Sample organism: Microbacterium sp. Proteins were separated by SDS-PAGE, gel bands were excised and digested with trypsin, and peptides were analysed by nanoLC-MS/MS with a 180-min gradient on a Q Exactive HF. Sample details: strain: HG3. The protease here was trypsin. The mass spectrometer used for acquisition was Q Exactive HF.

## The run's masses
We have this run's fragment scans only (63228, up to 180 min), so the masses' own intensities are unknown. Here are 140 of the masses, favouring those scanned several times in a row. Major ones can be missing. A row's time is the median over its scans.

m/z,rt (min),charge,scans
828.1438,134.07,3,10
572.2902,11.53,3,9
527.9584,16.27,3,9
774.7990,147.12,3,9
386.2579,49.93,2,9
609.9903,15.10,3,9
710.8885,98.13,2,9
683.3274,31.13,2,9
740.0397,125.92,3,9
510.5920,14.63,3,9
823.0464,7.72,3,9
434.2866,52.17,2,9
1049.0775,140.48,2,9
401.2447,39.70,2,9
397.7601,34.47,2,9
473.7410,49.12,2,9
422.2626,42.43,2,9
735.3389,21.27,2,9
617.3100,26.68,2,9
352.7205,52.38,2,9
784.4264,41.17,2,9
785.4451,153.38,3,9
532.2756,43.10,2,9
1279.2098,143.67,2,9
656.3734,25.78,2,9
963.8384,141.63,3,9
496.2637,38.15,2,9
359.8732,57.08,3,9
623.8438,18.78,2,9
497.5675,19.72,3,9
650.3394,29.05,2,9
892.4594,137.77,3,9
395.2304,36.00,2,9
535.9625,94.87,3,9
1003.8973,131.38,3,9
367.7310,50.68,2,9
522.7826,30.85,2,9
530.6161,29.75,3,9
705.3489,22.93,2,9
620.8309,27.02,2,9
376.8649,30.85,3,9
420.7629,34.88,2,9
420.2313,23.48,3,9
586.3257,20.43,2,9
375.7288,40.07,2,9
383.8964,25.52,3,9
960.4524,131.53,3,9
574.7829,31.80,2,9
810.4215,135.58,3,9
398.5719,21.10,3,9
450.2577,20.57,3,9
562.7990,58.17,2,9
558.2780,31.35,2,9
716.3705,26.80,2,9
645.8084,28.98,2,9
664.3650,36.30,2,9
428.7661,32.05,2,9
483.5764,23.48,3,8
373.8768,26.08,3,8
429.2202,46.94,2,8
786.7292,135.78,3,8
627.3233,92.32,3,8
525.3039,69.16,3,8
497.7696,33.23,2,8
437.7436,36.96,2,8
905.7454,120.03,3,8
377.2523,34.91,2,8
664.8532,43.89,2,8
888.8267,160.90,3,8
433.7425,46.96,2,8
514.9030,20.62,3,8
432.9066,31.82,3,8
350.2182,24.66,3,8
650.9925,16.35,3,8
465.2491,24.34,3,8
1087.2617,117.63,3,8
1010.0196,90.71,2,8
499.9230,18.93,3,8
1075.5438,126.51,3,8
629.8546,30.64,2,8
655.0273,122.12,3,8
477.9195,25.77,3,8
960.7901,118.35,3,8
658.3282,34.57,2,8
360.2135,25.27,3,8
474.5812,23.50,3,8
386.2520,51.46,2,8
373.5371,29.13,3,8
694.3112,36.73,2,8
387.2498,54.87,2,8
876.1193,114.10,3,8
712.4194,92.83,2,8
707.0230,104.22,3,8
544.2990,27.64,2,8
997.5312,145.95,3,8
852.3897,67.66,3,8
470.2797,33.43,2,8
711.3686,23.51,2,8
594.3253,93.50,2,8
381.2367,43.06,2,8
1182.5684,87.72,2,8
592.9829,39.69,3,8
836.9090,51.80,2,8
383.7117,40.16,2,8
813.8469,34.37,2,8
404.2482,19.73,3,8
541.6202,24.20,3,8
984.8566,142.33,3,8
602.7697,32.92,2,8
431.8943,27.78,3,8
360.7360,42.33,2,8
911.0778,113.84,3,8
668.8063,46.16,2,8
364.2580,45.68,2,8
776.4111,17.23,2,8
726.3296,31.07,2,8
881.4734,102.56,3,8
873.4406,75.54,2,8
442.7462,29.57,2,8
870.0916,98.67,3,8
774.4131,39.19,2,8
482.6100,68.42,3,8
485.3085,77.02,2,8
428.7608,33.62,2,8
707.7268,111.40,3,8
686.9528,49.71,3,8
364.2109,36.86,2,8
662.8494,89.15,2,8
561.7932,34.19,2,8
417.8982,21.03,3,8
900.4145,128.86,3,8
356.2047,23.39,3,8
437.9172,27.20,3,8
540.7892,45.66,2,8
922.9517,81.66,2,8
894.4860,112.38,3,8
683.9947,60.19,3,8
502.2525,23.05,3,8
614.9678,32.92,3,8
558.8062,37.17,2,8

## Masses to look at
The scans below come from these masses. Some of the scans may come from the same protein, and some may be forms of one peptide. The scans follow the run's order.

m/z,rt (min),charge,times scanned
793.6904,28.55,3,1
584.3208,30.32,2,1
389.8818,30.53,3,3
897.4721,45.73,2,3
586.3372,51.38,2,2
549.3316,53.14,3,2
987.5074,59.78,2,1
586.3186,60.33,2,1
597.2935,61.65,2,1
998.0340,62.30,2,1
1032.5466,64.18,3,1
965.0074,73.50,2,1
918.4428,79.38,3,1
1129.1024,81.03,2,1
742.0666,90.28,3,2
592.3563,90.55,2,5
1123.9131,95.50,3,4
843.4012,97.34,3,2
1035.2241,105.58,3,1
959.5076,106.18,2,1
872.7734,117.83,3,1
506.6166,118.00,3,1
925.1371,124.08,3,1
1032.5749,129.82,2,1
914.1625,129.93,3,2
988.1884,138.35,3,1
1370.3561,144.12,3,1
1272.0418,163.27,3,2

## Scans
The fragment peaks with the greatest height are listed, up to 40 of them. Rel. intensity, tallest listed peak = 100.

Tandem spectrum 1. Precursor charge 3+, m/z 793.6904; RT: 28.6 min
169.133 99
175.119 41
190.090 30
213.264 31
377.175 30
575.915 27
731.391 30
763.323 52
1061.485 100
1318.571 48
ID: RSSAESIDGSAPVETEGVDDSDR - 60%
Identified fragments:
175.12 → y1
377.18 → y3
763.32 → y7
1061.49 → b11
1318.57 → y12

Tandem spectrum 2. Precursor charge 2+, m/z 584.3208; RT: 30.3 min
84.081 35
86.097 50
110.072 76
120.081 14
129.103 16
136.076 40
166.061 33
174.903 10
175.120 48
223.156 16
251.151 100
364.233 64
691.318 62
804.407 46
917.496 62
ID: LHLLPTC[Carbamidomethyl]GTR - 90%
From: HAD-IIB family hydrolase (NMQ05_13930, A0ACD4B4F2, Microbacterium maritypicum)
Identified fragments:
86.10 → imm L/I
110.07 → imm H
175.12 → y1
223.16 → a2
251.15 → b2
364.23 → b3
691.32 → y6
804.41 → y7
917.50 → y8

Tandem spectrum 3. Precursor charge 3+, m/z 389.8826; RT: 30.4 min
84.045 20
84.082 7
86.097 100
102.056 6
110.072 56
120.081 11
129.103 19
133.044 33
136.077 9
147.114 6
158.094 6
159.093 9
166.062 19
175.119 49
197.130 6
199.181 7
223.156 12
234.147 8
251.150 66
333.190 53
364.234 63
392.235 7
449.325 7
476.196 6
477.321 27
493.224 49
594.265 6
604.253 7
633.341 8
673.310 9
Same neutral mass as scan 2, at another charge and at about the same time. Shared peaks include that scan's b2, b3 and y1.
ID: LHLLPTC[Carbamidomethyl]GTR - 99%
From: HAD-IIB family hydrolase (NMQ05_13930, A0ACD4B4F2, Microbacterium maritypicum)
Identified fragments:
86.10 → imm L/I
110.07 → imm H
133.04 → imm C(cam)
158.09 → y1-NH3
175.12 → y1
223.16 → a2
251.15 → b2
333.19 → y3
364.23 → b3
449.33 → a4
476.20 → y4-NH3
477.32 → b4
493.22 → y4
594.27 → y5
673.31 → y6-H2O

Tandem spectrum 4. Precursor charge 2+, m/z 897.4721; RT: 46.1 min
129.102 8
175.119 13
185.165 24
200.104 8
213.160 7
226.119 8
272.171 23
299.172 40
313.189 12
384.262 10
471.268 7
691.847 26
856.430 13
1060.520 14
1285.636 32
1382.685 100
ID: VIAGAPPQGFGGAAEGAAPR - 90%
Identified fragments:
175.12 → y1
185.17 → a2
200.10 → internal-AGA
213.16 → b2
226.12 → internal-PQ
272.17 → y2
313.19 → internal-IAGA
471.27 → y5
691.85 → y15^2
856.43 → y10
1060.52 → y12
1285.64 → y14
1382.69 → y15

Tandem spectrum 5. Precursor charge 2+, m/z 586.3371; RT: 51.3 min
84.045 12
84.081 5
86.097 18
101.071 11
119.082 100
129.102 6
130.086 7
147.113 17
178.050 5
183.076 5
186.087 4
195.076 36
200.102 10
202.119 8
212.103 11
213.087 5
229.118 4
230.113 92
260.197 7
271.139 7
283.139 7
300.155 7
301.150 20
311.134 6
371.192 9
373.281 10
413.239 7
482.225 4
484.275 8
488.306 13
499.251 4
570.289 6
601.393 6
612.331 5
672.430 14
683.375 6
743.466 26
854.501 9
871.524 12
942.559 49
ID: TQAQAAIDLIK - 99%
From: Phosphate-binding protein (pstS, A0AAD3ZZ15, Microbacterium maritypicum)
Identified fragments:
84.05 → imm Q-NH3
84.08 → imm K-NH3
86.10 → imm L/I
101.07 → imm Q
129.10 → y1-H2O
130.09 → y1-NH3
147.11 → y1
200.10 → internal-QA
202.12 → a2
212.10 → b2-H2O
213.09 → b2-NH3
229.12 → internal-ID
230.11 → b2
260.20 → y2
271.14 → internal-AQA
283.14 → b3-H2O
300.16 → internal-AID
301.15 → b3
371.19 → internal-AAID
373.28 → y3
413.24 → internal-AIDL
488.31 → y4
601.39 → y5
672.43 → y6
743.47 → y7
854.50 → y8-NH3
871.52 → y8
942.56 → y9

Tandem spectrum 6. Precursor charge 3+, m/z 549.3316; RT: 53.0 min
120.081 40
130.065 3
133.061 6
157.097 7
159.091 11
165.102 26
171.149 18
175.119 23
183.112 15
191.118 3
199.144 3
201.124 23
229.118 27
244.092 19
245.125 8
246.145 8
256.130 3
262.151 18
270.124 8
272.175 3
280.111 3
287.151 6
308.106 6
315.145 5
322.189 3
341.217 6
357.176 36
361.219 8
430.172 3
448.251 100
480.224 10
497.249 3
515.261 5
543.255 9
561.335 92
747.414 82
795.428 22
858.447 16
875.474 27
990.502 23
ID: unidentified

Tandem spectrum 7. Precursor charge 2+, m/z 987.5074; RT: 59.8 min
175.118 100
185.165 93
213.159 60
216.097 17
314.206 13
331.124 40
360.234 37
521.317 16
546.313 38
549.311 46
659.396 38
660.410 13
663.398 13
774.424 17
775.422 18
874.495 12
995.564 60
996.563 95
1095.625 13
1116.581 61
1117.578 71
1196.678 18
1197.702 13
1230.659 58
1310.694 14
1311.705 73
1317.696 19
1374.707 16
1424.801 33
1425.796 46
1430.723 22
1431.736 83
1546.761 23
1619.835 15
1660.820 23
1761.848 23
ID: VITNDGGSIEN[Deamidated]VDIWGKR - 60%
Identified fragments:
175.12 → y1
185.17 → a2
213.16 → b2
216.10 → internal-TN
314.21 → b3
331.12 → internal-TND
360.23 → y3
546.31 → y4
659.40 → y5
774.42 → y6
1117.58 → y9
1230.66 → y10
1317.70 → y11
1374.71 → y12
1431.74 → y13
1546.76 → y14
1660.82 → y15
1761.85 → y16

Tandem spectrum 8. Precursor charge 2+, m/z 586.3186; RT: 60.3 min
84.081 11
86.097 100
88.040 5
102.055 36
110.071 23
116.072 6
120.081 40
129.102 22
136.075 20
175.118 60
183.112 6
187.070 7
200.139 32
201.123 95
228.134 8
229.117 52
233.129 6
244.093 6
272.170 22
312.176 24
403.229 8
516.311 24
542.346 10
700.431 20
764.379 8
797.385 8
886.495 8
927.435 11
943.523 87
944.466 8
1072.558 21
ID: VEGGELALLDR - 98%
Identified fragments:
86.10 → imm L/I
88.04 → imm D
102.06 → imm E
175.12 → y1
187.07 → internal-EG
201.12 → a2
229.12 → b2
244.09 → internal-EGG
403.23 → y3
516.31 → y4
700.43 → y6
886.50 → y8
943.52 → y9
1072.56 → y10

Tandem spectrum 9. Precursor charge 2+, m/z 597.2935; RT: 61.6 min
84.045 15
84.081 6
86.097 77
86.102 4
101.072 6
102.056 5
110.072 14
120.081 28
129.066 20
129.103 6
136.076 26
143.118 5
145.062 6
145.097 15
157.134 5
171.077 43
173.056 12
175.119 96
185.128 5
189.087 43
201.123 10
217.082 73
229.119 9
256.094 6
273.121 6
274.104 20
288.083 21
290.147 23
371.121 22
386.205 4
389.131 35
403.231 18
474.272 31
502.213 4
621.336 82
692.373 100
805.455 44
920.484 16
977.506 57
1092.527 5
ID: TDGDLAFAIDR - 99%
From: Phosphate-binding protein (pstS, A0AAD3ZZ15, Microbacterium maritypicum)
Identified fragments:
86.10 → imm L/I
120.08 → imm F
145.06 → internal-DG-CO
157.13 → internal-LA-CO
173.06 → internal-DG
175.12 → y1
185.13 → internal-LA
189.09 → a2
201.12 → internal-DL-CO
217.08 → b2
229.12 → internal-DL
256.09 → b3-H2O
273.12 → y2-NH3
274.10 → b3
288.08 → internal-DGD
290.15 → y2
371.12 → b4-H2O
386.21 → y3-NH3
389.13 → b4
403.23 → y3
474.27 → y4
502.21 → b5
621.34 → y5
692.37 → y6
805.46 → y7
920.48 → y8
977.51 → y9
1092.53 → y10

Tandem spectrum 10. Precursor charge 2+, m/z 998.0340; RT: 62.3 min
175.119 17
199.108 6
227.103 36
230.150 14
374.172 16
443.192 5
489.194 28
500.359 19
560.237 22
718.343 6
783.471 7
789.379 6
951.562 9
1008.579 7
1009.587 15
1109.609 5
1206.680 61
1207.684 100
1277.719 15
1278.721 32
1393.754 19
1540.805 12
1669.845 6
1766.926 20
ID: TKPEFDAPTGPAPADLVIR - 99%
Identified fragments:
175.12 → y1
230.15 → b2
374.17 → internal-PEF
500.36 → y4
560.24 → internal-PEFDA
718.34 → b6
783.47 → y7
789.38 → b7
951.56 → y9
1008.58 → y10
1206.68 → y12
1277.72 → y13

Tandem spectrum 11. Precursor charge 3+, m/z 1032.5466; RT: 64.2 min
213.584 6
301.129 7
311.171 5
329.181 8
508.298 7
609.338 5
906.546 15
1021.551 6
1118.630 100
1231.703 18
ID: ITNWNDPAIAKDNPDAKLPDLAITPVHR - 60%
From: Phosphate-binding protein (pstS, A0AAD3ZZ15, Microbacterium maritypicum), if the peptide is right
Identified fragments:
301.13 → internal-NW
311.17 → b3-H2O
329.18 → b3
508.30 → y4
609.34 → y5
906.55 → y8
1118.63 → y10
1231.70 → y11

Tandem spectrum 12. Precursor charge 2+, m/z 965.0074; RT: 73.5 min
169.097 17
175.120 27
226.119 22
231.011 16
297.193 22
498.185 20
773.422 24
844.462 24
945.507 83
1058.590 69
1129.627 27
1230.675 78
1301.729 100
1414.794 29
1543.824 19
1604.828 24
ID: QAADELATALTASGQQVVR - 99%
Identified fragments:
175.12 → y1
498.19 → b5-NH3
773.42 → y7
844.46 → y8
945.51 → y9
1058.59 → y10
1129.63 → y11
1230.68 → y12
1414.79 → y14
1543.82 → y15

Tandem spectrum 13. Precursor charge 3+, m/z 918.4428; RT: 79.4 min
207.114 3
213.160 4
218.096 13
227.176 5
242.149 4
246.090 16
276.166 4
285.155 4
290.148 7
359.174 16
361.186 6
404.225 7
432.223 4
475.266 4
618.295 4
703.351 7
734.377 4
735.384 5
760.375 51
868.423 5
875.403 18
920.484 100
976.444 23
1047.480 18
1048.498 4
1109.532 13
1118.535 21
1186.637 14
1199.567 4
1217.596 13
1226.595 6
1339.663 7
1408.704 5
ID: unidentified

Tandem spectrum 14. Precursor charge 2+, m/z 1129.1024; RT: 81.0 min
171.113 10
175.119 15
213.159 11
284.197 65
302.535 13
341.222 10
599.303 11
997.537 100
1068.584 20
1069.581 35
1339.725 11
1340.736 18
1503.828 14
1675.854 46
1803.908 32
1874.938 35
ID: GILVAQ[Deamidated]GDYGTLAPGEQAAGVLR - 55%; else GILVAQGDYGTLAPGEQAAGVLR as its M+1 isotope - 30%
The extra dalton could be deamidation or an isotope peak.
Identified fragments (top candidate):
171.11 → b2
175.12 → y1
213.16 → internal-LV
284.20 → b3
341.22 → internal-AGVL
997.54 → y10
1068.58 → y11
1339.73 → y14
1340.74 → y14 M+1
1803.91 → y18
1874.94 → y19

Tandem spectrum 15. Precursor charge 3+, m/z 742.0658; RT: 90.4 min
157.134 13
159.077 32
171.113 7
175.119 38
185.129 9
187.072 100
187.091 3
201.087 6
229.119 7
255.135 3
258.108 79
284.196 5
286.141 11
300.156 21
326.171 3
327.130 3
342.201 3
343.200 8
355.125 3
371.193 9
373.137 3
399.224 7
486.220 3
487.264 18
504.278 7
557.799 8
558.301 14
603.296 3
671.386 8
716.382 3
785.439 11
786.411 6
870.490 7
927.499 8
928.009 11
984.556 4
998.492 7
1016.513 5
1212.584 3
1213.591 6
ID: GEALDAVILLDVPREESLER - 90%
Identified fragments:
157.13 → internal-AL-CO
159.08 → a2
171.11 → internal-AV
175.12 → y1
185.13 → internal-AL
187.07 → b2
201.09 → internal-EA
229.12 → internal-LD
258.11 → b3
284.20 → internal-AVI
286.14 → internal-DAV
300.16 → internal-ALD
342.20 → internal-LLD
343.20 → a4
371.19 → b4
399.22 → internal-LDAV
486.22 → b5
504.28 → y4
557.80 → y9^2
927.50 → y16^2
928.01 → y16^2 M+1
998.49 → y8-NH3
1212.58 → y10-NH3

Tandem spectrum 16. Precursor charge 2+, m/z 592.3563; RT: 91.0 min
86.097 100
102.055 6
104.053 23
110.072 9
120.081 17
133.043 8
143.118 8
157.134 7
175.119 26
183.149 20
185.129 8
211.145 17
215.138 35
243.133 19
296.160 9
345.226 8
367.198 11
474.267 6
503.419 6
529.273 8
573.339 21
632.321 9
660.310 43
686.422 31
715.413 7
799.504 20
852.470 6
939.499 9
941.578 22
ID: ELAALLVEGLR - 99%
From: CobQ/CobB/MinD/ParA nucleotide binding domain-containing protein (MLI01_11030, A0A4Y4B396, Microbacterium maritypicum)
Identified fragments:
86.10 → imm L/I
102.06 → a1
157.13 → internal-LA-CO
175.12 → y1
185.13 → internal-LA
215.14 → a2
243.13 → b2
296.16 → b3-H2O
345.23 → y3
367.20 → b4-H2O
474.27 → y4
573.34 → y5
686.42 → y6
799.50 → y7
941.58 → y9

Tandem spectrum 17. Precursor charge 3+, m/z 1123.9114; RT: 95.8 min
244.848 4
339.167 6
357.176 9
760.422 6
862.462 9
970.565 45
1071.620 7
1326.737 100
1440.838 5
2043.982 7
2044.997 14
ID: DAPTPEYTEATLRDEAGLLPGTTPIGGGTILSR - 60%
Identified fragments:
357.18 → internal-PGTT
760.42 → y8
970.57 → y10
1071.62 → y11
1326.74 → y14
2043.98 → b19
2045.00 → b19 M+1

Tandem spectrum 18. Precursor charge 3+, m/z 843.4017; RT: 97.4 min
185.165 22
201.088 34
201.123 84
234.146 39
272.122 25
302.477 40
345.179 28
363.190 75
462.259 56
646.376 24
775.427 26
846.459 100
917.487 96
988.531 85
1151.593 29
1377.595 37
ID: SLTDAETGSISADEYAAAEALVESK - 90%
Identified fragments:
201.09 → internal-AE
201.12 → b2
234.15 → y2
272.12 → internal-AAE
345.18 → y3-H2O
363.19 → y3
462.26 → y4
646.38 → y6
775.43 → y7
846.46 → y8
917.49 → y9
988.53 → y10
1151.59 → y11
1377.60 → b14

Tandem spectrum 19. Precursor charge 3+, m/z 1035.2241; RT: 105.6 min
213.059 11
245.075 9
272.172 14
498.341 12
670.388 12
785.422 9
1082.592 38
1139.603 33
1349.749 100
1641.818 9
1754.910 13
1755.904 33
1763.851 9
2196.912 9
ID: KATELGPSSLGSVIDEGLPLGPTVDGDLLPR - 90%
Identified fragments:
245.08 → internal-DE
272.17 → y2
498.34 → y4
670.39 → y6
785.42 → y7
1082.59 → y10
1139.60 → y11
1349.75 → y13
1641.82 → b17
1754.91 → b18

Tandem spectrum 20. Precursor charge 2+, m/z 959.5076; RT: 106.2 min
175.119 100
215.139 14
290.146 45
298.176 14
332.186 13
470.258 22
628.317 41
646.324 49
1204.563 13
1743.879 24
ID: TTITALLGMALADAREDR - 60%
From: CobQ/CobB/MinD/ParA nucleotide binding domain-containing protein (MLI01_11030, A0A4Y4B396, Microbacterium maritypicum), if the peptide is right
Identified fragments:
175.12 → y1
215.14 → internal-TI
290.15 → y2
298.18 → b3-H2O
470.26 → b5-H2O
628.32 → y5-H2O
646.32 → y5
1204.56 → y11
1743.88 → b17

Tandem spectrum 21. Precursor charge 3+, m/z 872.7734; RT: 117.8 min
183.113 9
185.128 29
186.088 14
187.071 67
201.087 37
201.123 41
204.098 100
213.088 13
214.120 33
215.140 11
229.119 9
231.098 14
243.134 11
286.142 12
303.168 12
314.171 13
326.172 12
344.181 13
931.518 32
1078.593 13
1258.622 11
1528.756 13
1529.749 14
ID: ISSGSVEDIDRVQAALETELAEVNA - 60%
Identified fragments:
183.11 → b2-H2O
185.13 → internal-AL
186.09 → y2-H2O
187.07 → y2-NH3
201.09 → internal-AE
201.12 → b2
204.10 → y2
213.09 → internal-ET-H2O
214.12 → internal-VN
215.14 → internal-LE-CO
229.12 → internal-VE
231.10 → internal-ET
243.13 → internal-LE
286.14 → y3-NH3
303.17 → y3
314.17 → internal-ALE
326.17 → internal-LET-H2O
344.18 → internal-LET
1258.62 → b12
1528.76 → b15
1529.75 → b15 M+1

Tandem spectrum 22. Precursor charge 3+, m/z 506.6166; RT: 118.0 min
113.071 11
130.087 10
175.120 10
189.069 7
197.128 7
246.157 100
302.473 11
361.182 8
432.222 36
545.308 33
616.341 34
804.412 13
ID: TTITALLGMALADAR - 99%
From: CobQ/CobB/MinD/ParA nucleotide binding domain-containing protein (MLI01_11030, A0A4Y4B396, Microbacterium maritypicum)
Identified fragments:
175.12 → y1
189.07 → internal-GM
246.16 → y2
361.18 → y3
432.22 → y4
545.31 → y5
616.34 → y6
804.41 → y8

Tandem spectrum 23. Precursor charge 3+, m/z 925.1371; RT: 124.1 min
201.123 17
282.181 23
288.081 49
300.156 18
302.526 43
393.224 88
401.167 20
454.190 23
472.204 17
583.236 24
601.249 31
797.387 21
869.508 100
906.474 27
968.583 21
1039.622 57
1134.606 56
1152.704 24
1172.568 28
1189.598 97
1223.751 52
ID: ALDGDEISVLITELDPADERLDAFR - 90%
Identified fragments:
201.12 → internal-IS
288.08 → internal-DGD
300.16 → b3
393.22 → y3
401.17 → internal-LDGD
454.19 → b5-H2O
472.20 → b5
583.24 → b6-H2O
601.25 → b6
906.47 → y7
1172.57 → y10-NH3
1189.60 → y10

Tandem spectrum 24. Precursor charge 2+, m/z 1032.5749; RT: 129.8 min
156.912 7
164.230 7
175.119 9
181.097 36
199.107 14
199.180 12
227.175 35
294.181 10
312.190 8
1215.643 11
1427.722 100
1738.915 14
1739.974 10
ID: ILVPTLPDDAAELELWLR - 90%
Identified fragments:
175.12 → y1
181.10 → internal-PT-H2O
199.11 → internal-PT
199.18 → a2
227.18 → b2
294.18 → internal-PTL-H2O
312.19 → internal-PTL
1215.64 → y10
1427.72 → y12
1738.92 → y15

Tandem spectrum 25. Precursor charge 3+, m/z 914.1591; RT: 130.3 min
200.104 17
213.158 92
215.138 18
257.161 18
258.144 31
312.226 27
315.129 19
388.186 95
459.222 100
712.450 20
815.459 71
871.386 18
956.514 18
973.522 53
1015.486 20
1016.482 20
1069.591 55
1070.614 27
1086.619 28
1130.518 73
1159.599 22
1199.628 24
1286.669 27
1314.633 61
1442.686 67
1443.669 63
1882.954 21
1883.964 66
ID: [Gln->pyro-Glu]-QYLALGDRDDLAQLVLDELALTRR - 90%
Identified fragments:
200.10 → internal-AQ
213.16 → internal-LV
215.14 → internal-LT
388.19 → b3
459.22 → b4
712.45 → y6-NH3
956.51 → y8-NH3
1015.49 → b9
1016.48 → b9 M+1
1069.59 → y9-NH3
1086.62 → y9
1130.52 → b10
1314.63 → b12
1442.69 → b13
1882.95 → b17

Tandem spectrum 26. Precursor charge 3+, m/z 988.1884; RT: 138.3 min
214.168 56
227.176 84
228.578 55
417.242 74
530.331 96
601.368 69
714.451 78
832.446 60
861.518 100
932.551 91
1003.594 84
ID: IIADTTPSSLLADTGTSDAEAAFLALIER - 90%
Identified fragments:
227.18 → b2
417.24 → y3
530.33 → y4
601.37 → y5
714.45 → y6
861.52 → y7
932.55 → y8
1003.59 → y9

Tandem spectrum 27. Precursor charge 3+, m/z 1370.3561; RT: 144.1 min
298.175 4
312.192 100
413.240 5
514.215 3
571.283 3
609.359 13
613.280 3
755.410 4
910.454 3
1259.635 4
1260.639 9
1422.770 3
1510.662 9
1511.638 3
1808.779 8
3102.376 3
ID: AWIEALAFTANAPSGLYLVPEPAESGTEPGTEEVPVTPPV as its M+2 isotope - 55%; else AWIEALAFTAN[Deamidated]APSGLYLVPEPAESGTEPGTEEVPVTPPV as its M+1 isotope - 5%
The extra dalton could be deamidation or an isotope peak.
Identified fragments (top candidate):
298.18 → internal-PVT
312.19 → y3
413.24 → y4
514.22 → internal-PGTEE
571.28 → b5
609.36 → y6
613.28 → internal-PGTEEV
755.41 → b7
1259.64 → b12
1260.64 → b12 M+1

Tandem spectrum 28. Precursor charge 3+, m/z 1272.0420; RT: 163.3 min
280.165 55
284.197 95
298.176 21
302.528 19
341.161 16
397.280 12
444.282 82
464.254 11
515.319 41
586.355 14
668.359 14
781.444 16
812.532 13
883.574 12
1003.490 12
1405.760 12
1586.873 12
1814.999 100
ID: IAVLPDATPIAASANPSPLSIPWGLSDYLALLAAPLSK - 90%
Identified fragments:
280.17 → internal-SPL-H2O
284.20 → b3
298.18 → internal-SPL
341.16 → internal-PWG
397.28 → b4
444.28 → y4
515.32 → y5
586.36 → y6
781.44 → b8
1405.76 → b15
1815.00 → y17

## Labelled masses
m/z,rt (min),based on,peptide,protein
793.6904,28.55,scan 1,RSSAESIDGSAPVETEGVDDSDR (uncertain),-
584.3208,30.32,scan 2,LHLLPTC[Carbamidomethyl]GTR,HAD-IIB family hydrolase (A0ACD4B4F2)
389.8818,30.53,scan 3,LHLLPTC[Carbamidomethyl]GTR,HAD-IIB family hydrolase (A0ACD4B4F2)
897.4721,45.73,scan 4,VIAGAPPQGFGGAAEGAAPR,-
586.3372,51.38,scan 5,TQAQAAIDLIK,pstS
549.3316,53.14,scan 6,no label,-
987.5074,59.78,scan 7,VITNDGGSIEN[Deamidated]VDIWGKR (uncertain),-
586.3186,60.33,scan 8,VEGGELALLDR,-
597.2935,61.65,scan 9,TDGDLAFAIDR,pstS
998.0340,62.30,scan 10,TKPEFDAPTGPAPADLVIR,-
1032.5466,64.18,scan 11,ITNWNDPAIAKDNPDAKLPDLAITPVHR (uncertain),"pstS, if the peptide is right"
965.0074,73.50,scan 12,QAADELATALTASGQQVVR,-
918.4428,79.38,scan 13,no label,-
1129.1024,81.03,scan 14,GILVAQ[Deamidated]GDYGTLAPGEQAAGVLR (uncertain),-
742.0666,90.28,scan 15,GEALDAVILLDVPREESLER,-
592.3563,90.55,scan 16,ELAALLVEGLR,CobQ/CobB/MinD/ParA nucleotide binding domain-containing protein (A0A4Y4B396)
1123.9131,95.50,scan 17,DAPTPEYTEATLRDEAGLLPGTTPIGGGTILSR (uncertain),-
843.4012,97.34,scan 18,SLTDAETGSISADEYAAAEALVESK,-
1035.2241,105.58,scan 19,KATELGPSSLGSVIDEGLPLGPTVDGDLLPR,-
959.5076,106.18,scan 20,TTITALLGMALADAREDR (uncertain),"CobQ/CobB/MinD/ParA nucleotide binding domain-containing protein (A0A4Y4B396), if the peptide is right"
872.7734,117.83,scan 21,ISSGSVEDIDRVQAALETELAEVNA (uncertain),-
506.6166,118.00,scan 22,TTITALLGMALADAR,CobQ/CobB/MinD/ParA nucleotide binding domain-containing protein (A0A4Y4B396)
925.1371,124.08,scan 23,ALDGDEISVLITELDPADERLDAFR,-
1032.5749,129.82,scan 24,ILVPTLPDDAAELELWLR,-
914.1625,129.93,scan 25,[Gln->pyro-Glu]-QYLALGDRDDLAQLVLDELALTRR,-
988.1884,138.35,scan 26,IIADTTPSSLLADTGTSDAEAAFLALIER,-
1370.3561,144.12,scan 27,AWIEALAFTANAPSGLYLVPEPAESGTEPGTEEVPVTPPV as its M+2 isotope (uncertain),-
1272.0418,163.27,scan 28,IAVLPDATPIAASANPSPLSIPWGLSDYLALLAAPLSK,-

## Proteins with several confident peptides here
- Scans 5 and 9: 2 peptides of Phosphate-binding protein (pstS, A0AAD3ZZ15, Microbacterium maritypicum). These scans cover residues 286-296 and 358-368 of its 368 residues. Scan 11 may belong here too.
- Scans 16 and 22: 2 peptides of CobQ/CobB/MinD/ParA nucleotide binding domain-containing protein (MLI01_11030, A0A4Y4B396, Microbacterium maritypicum). These scans cover residues 333-347 and 553-563 of its 567 residues. Scan 20 may belong here too.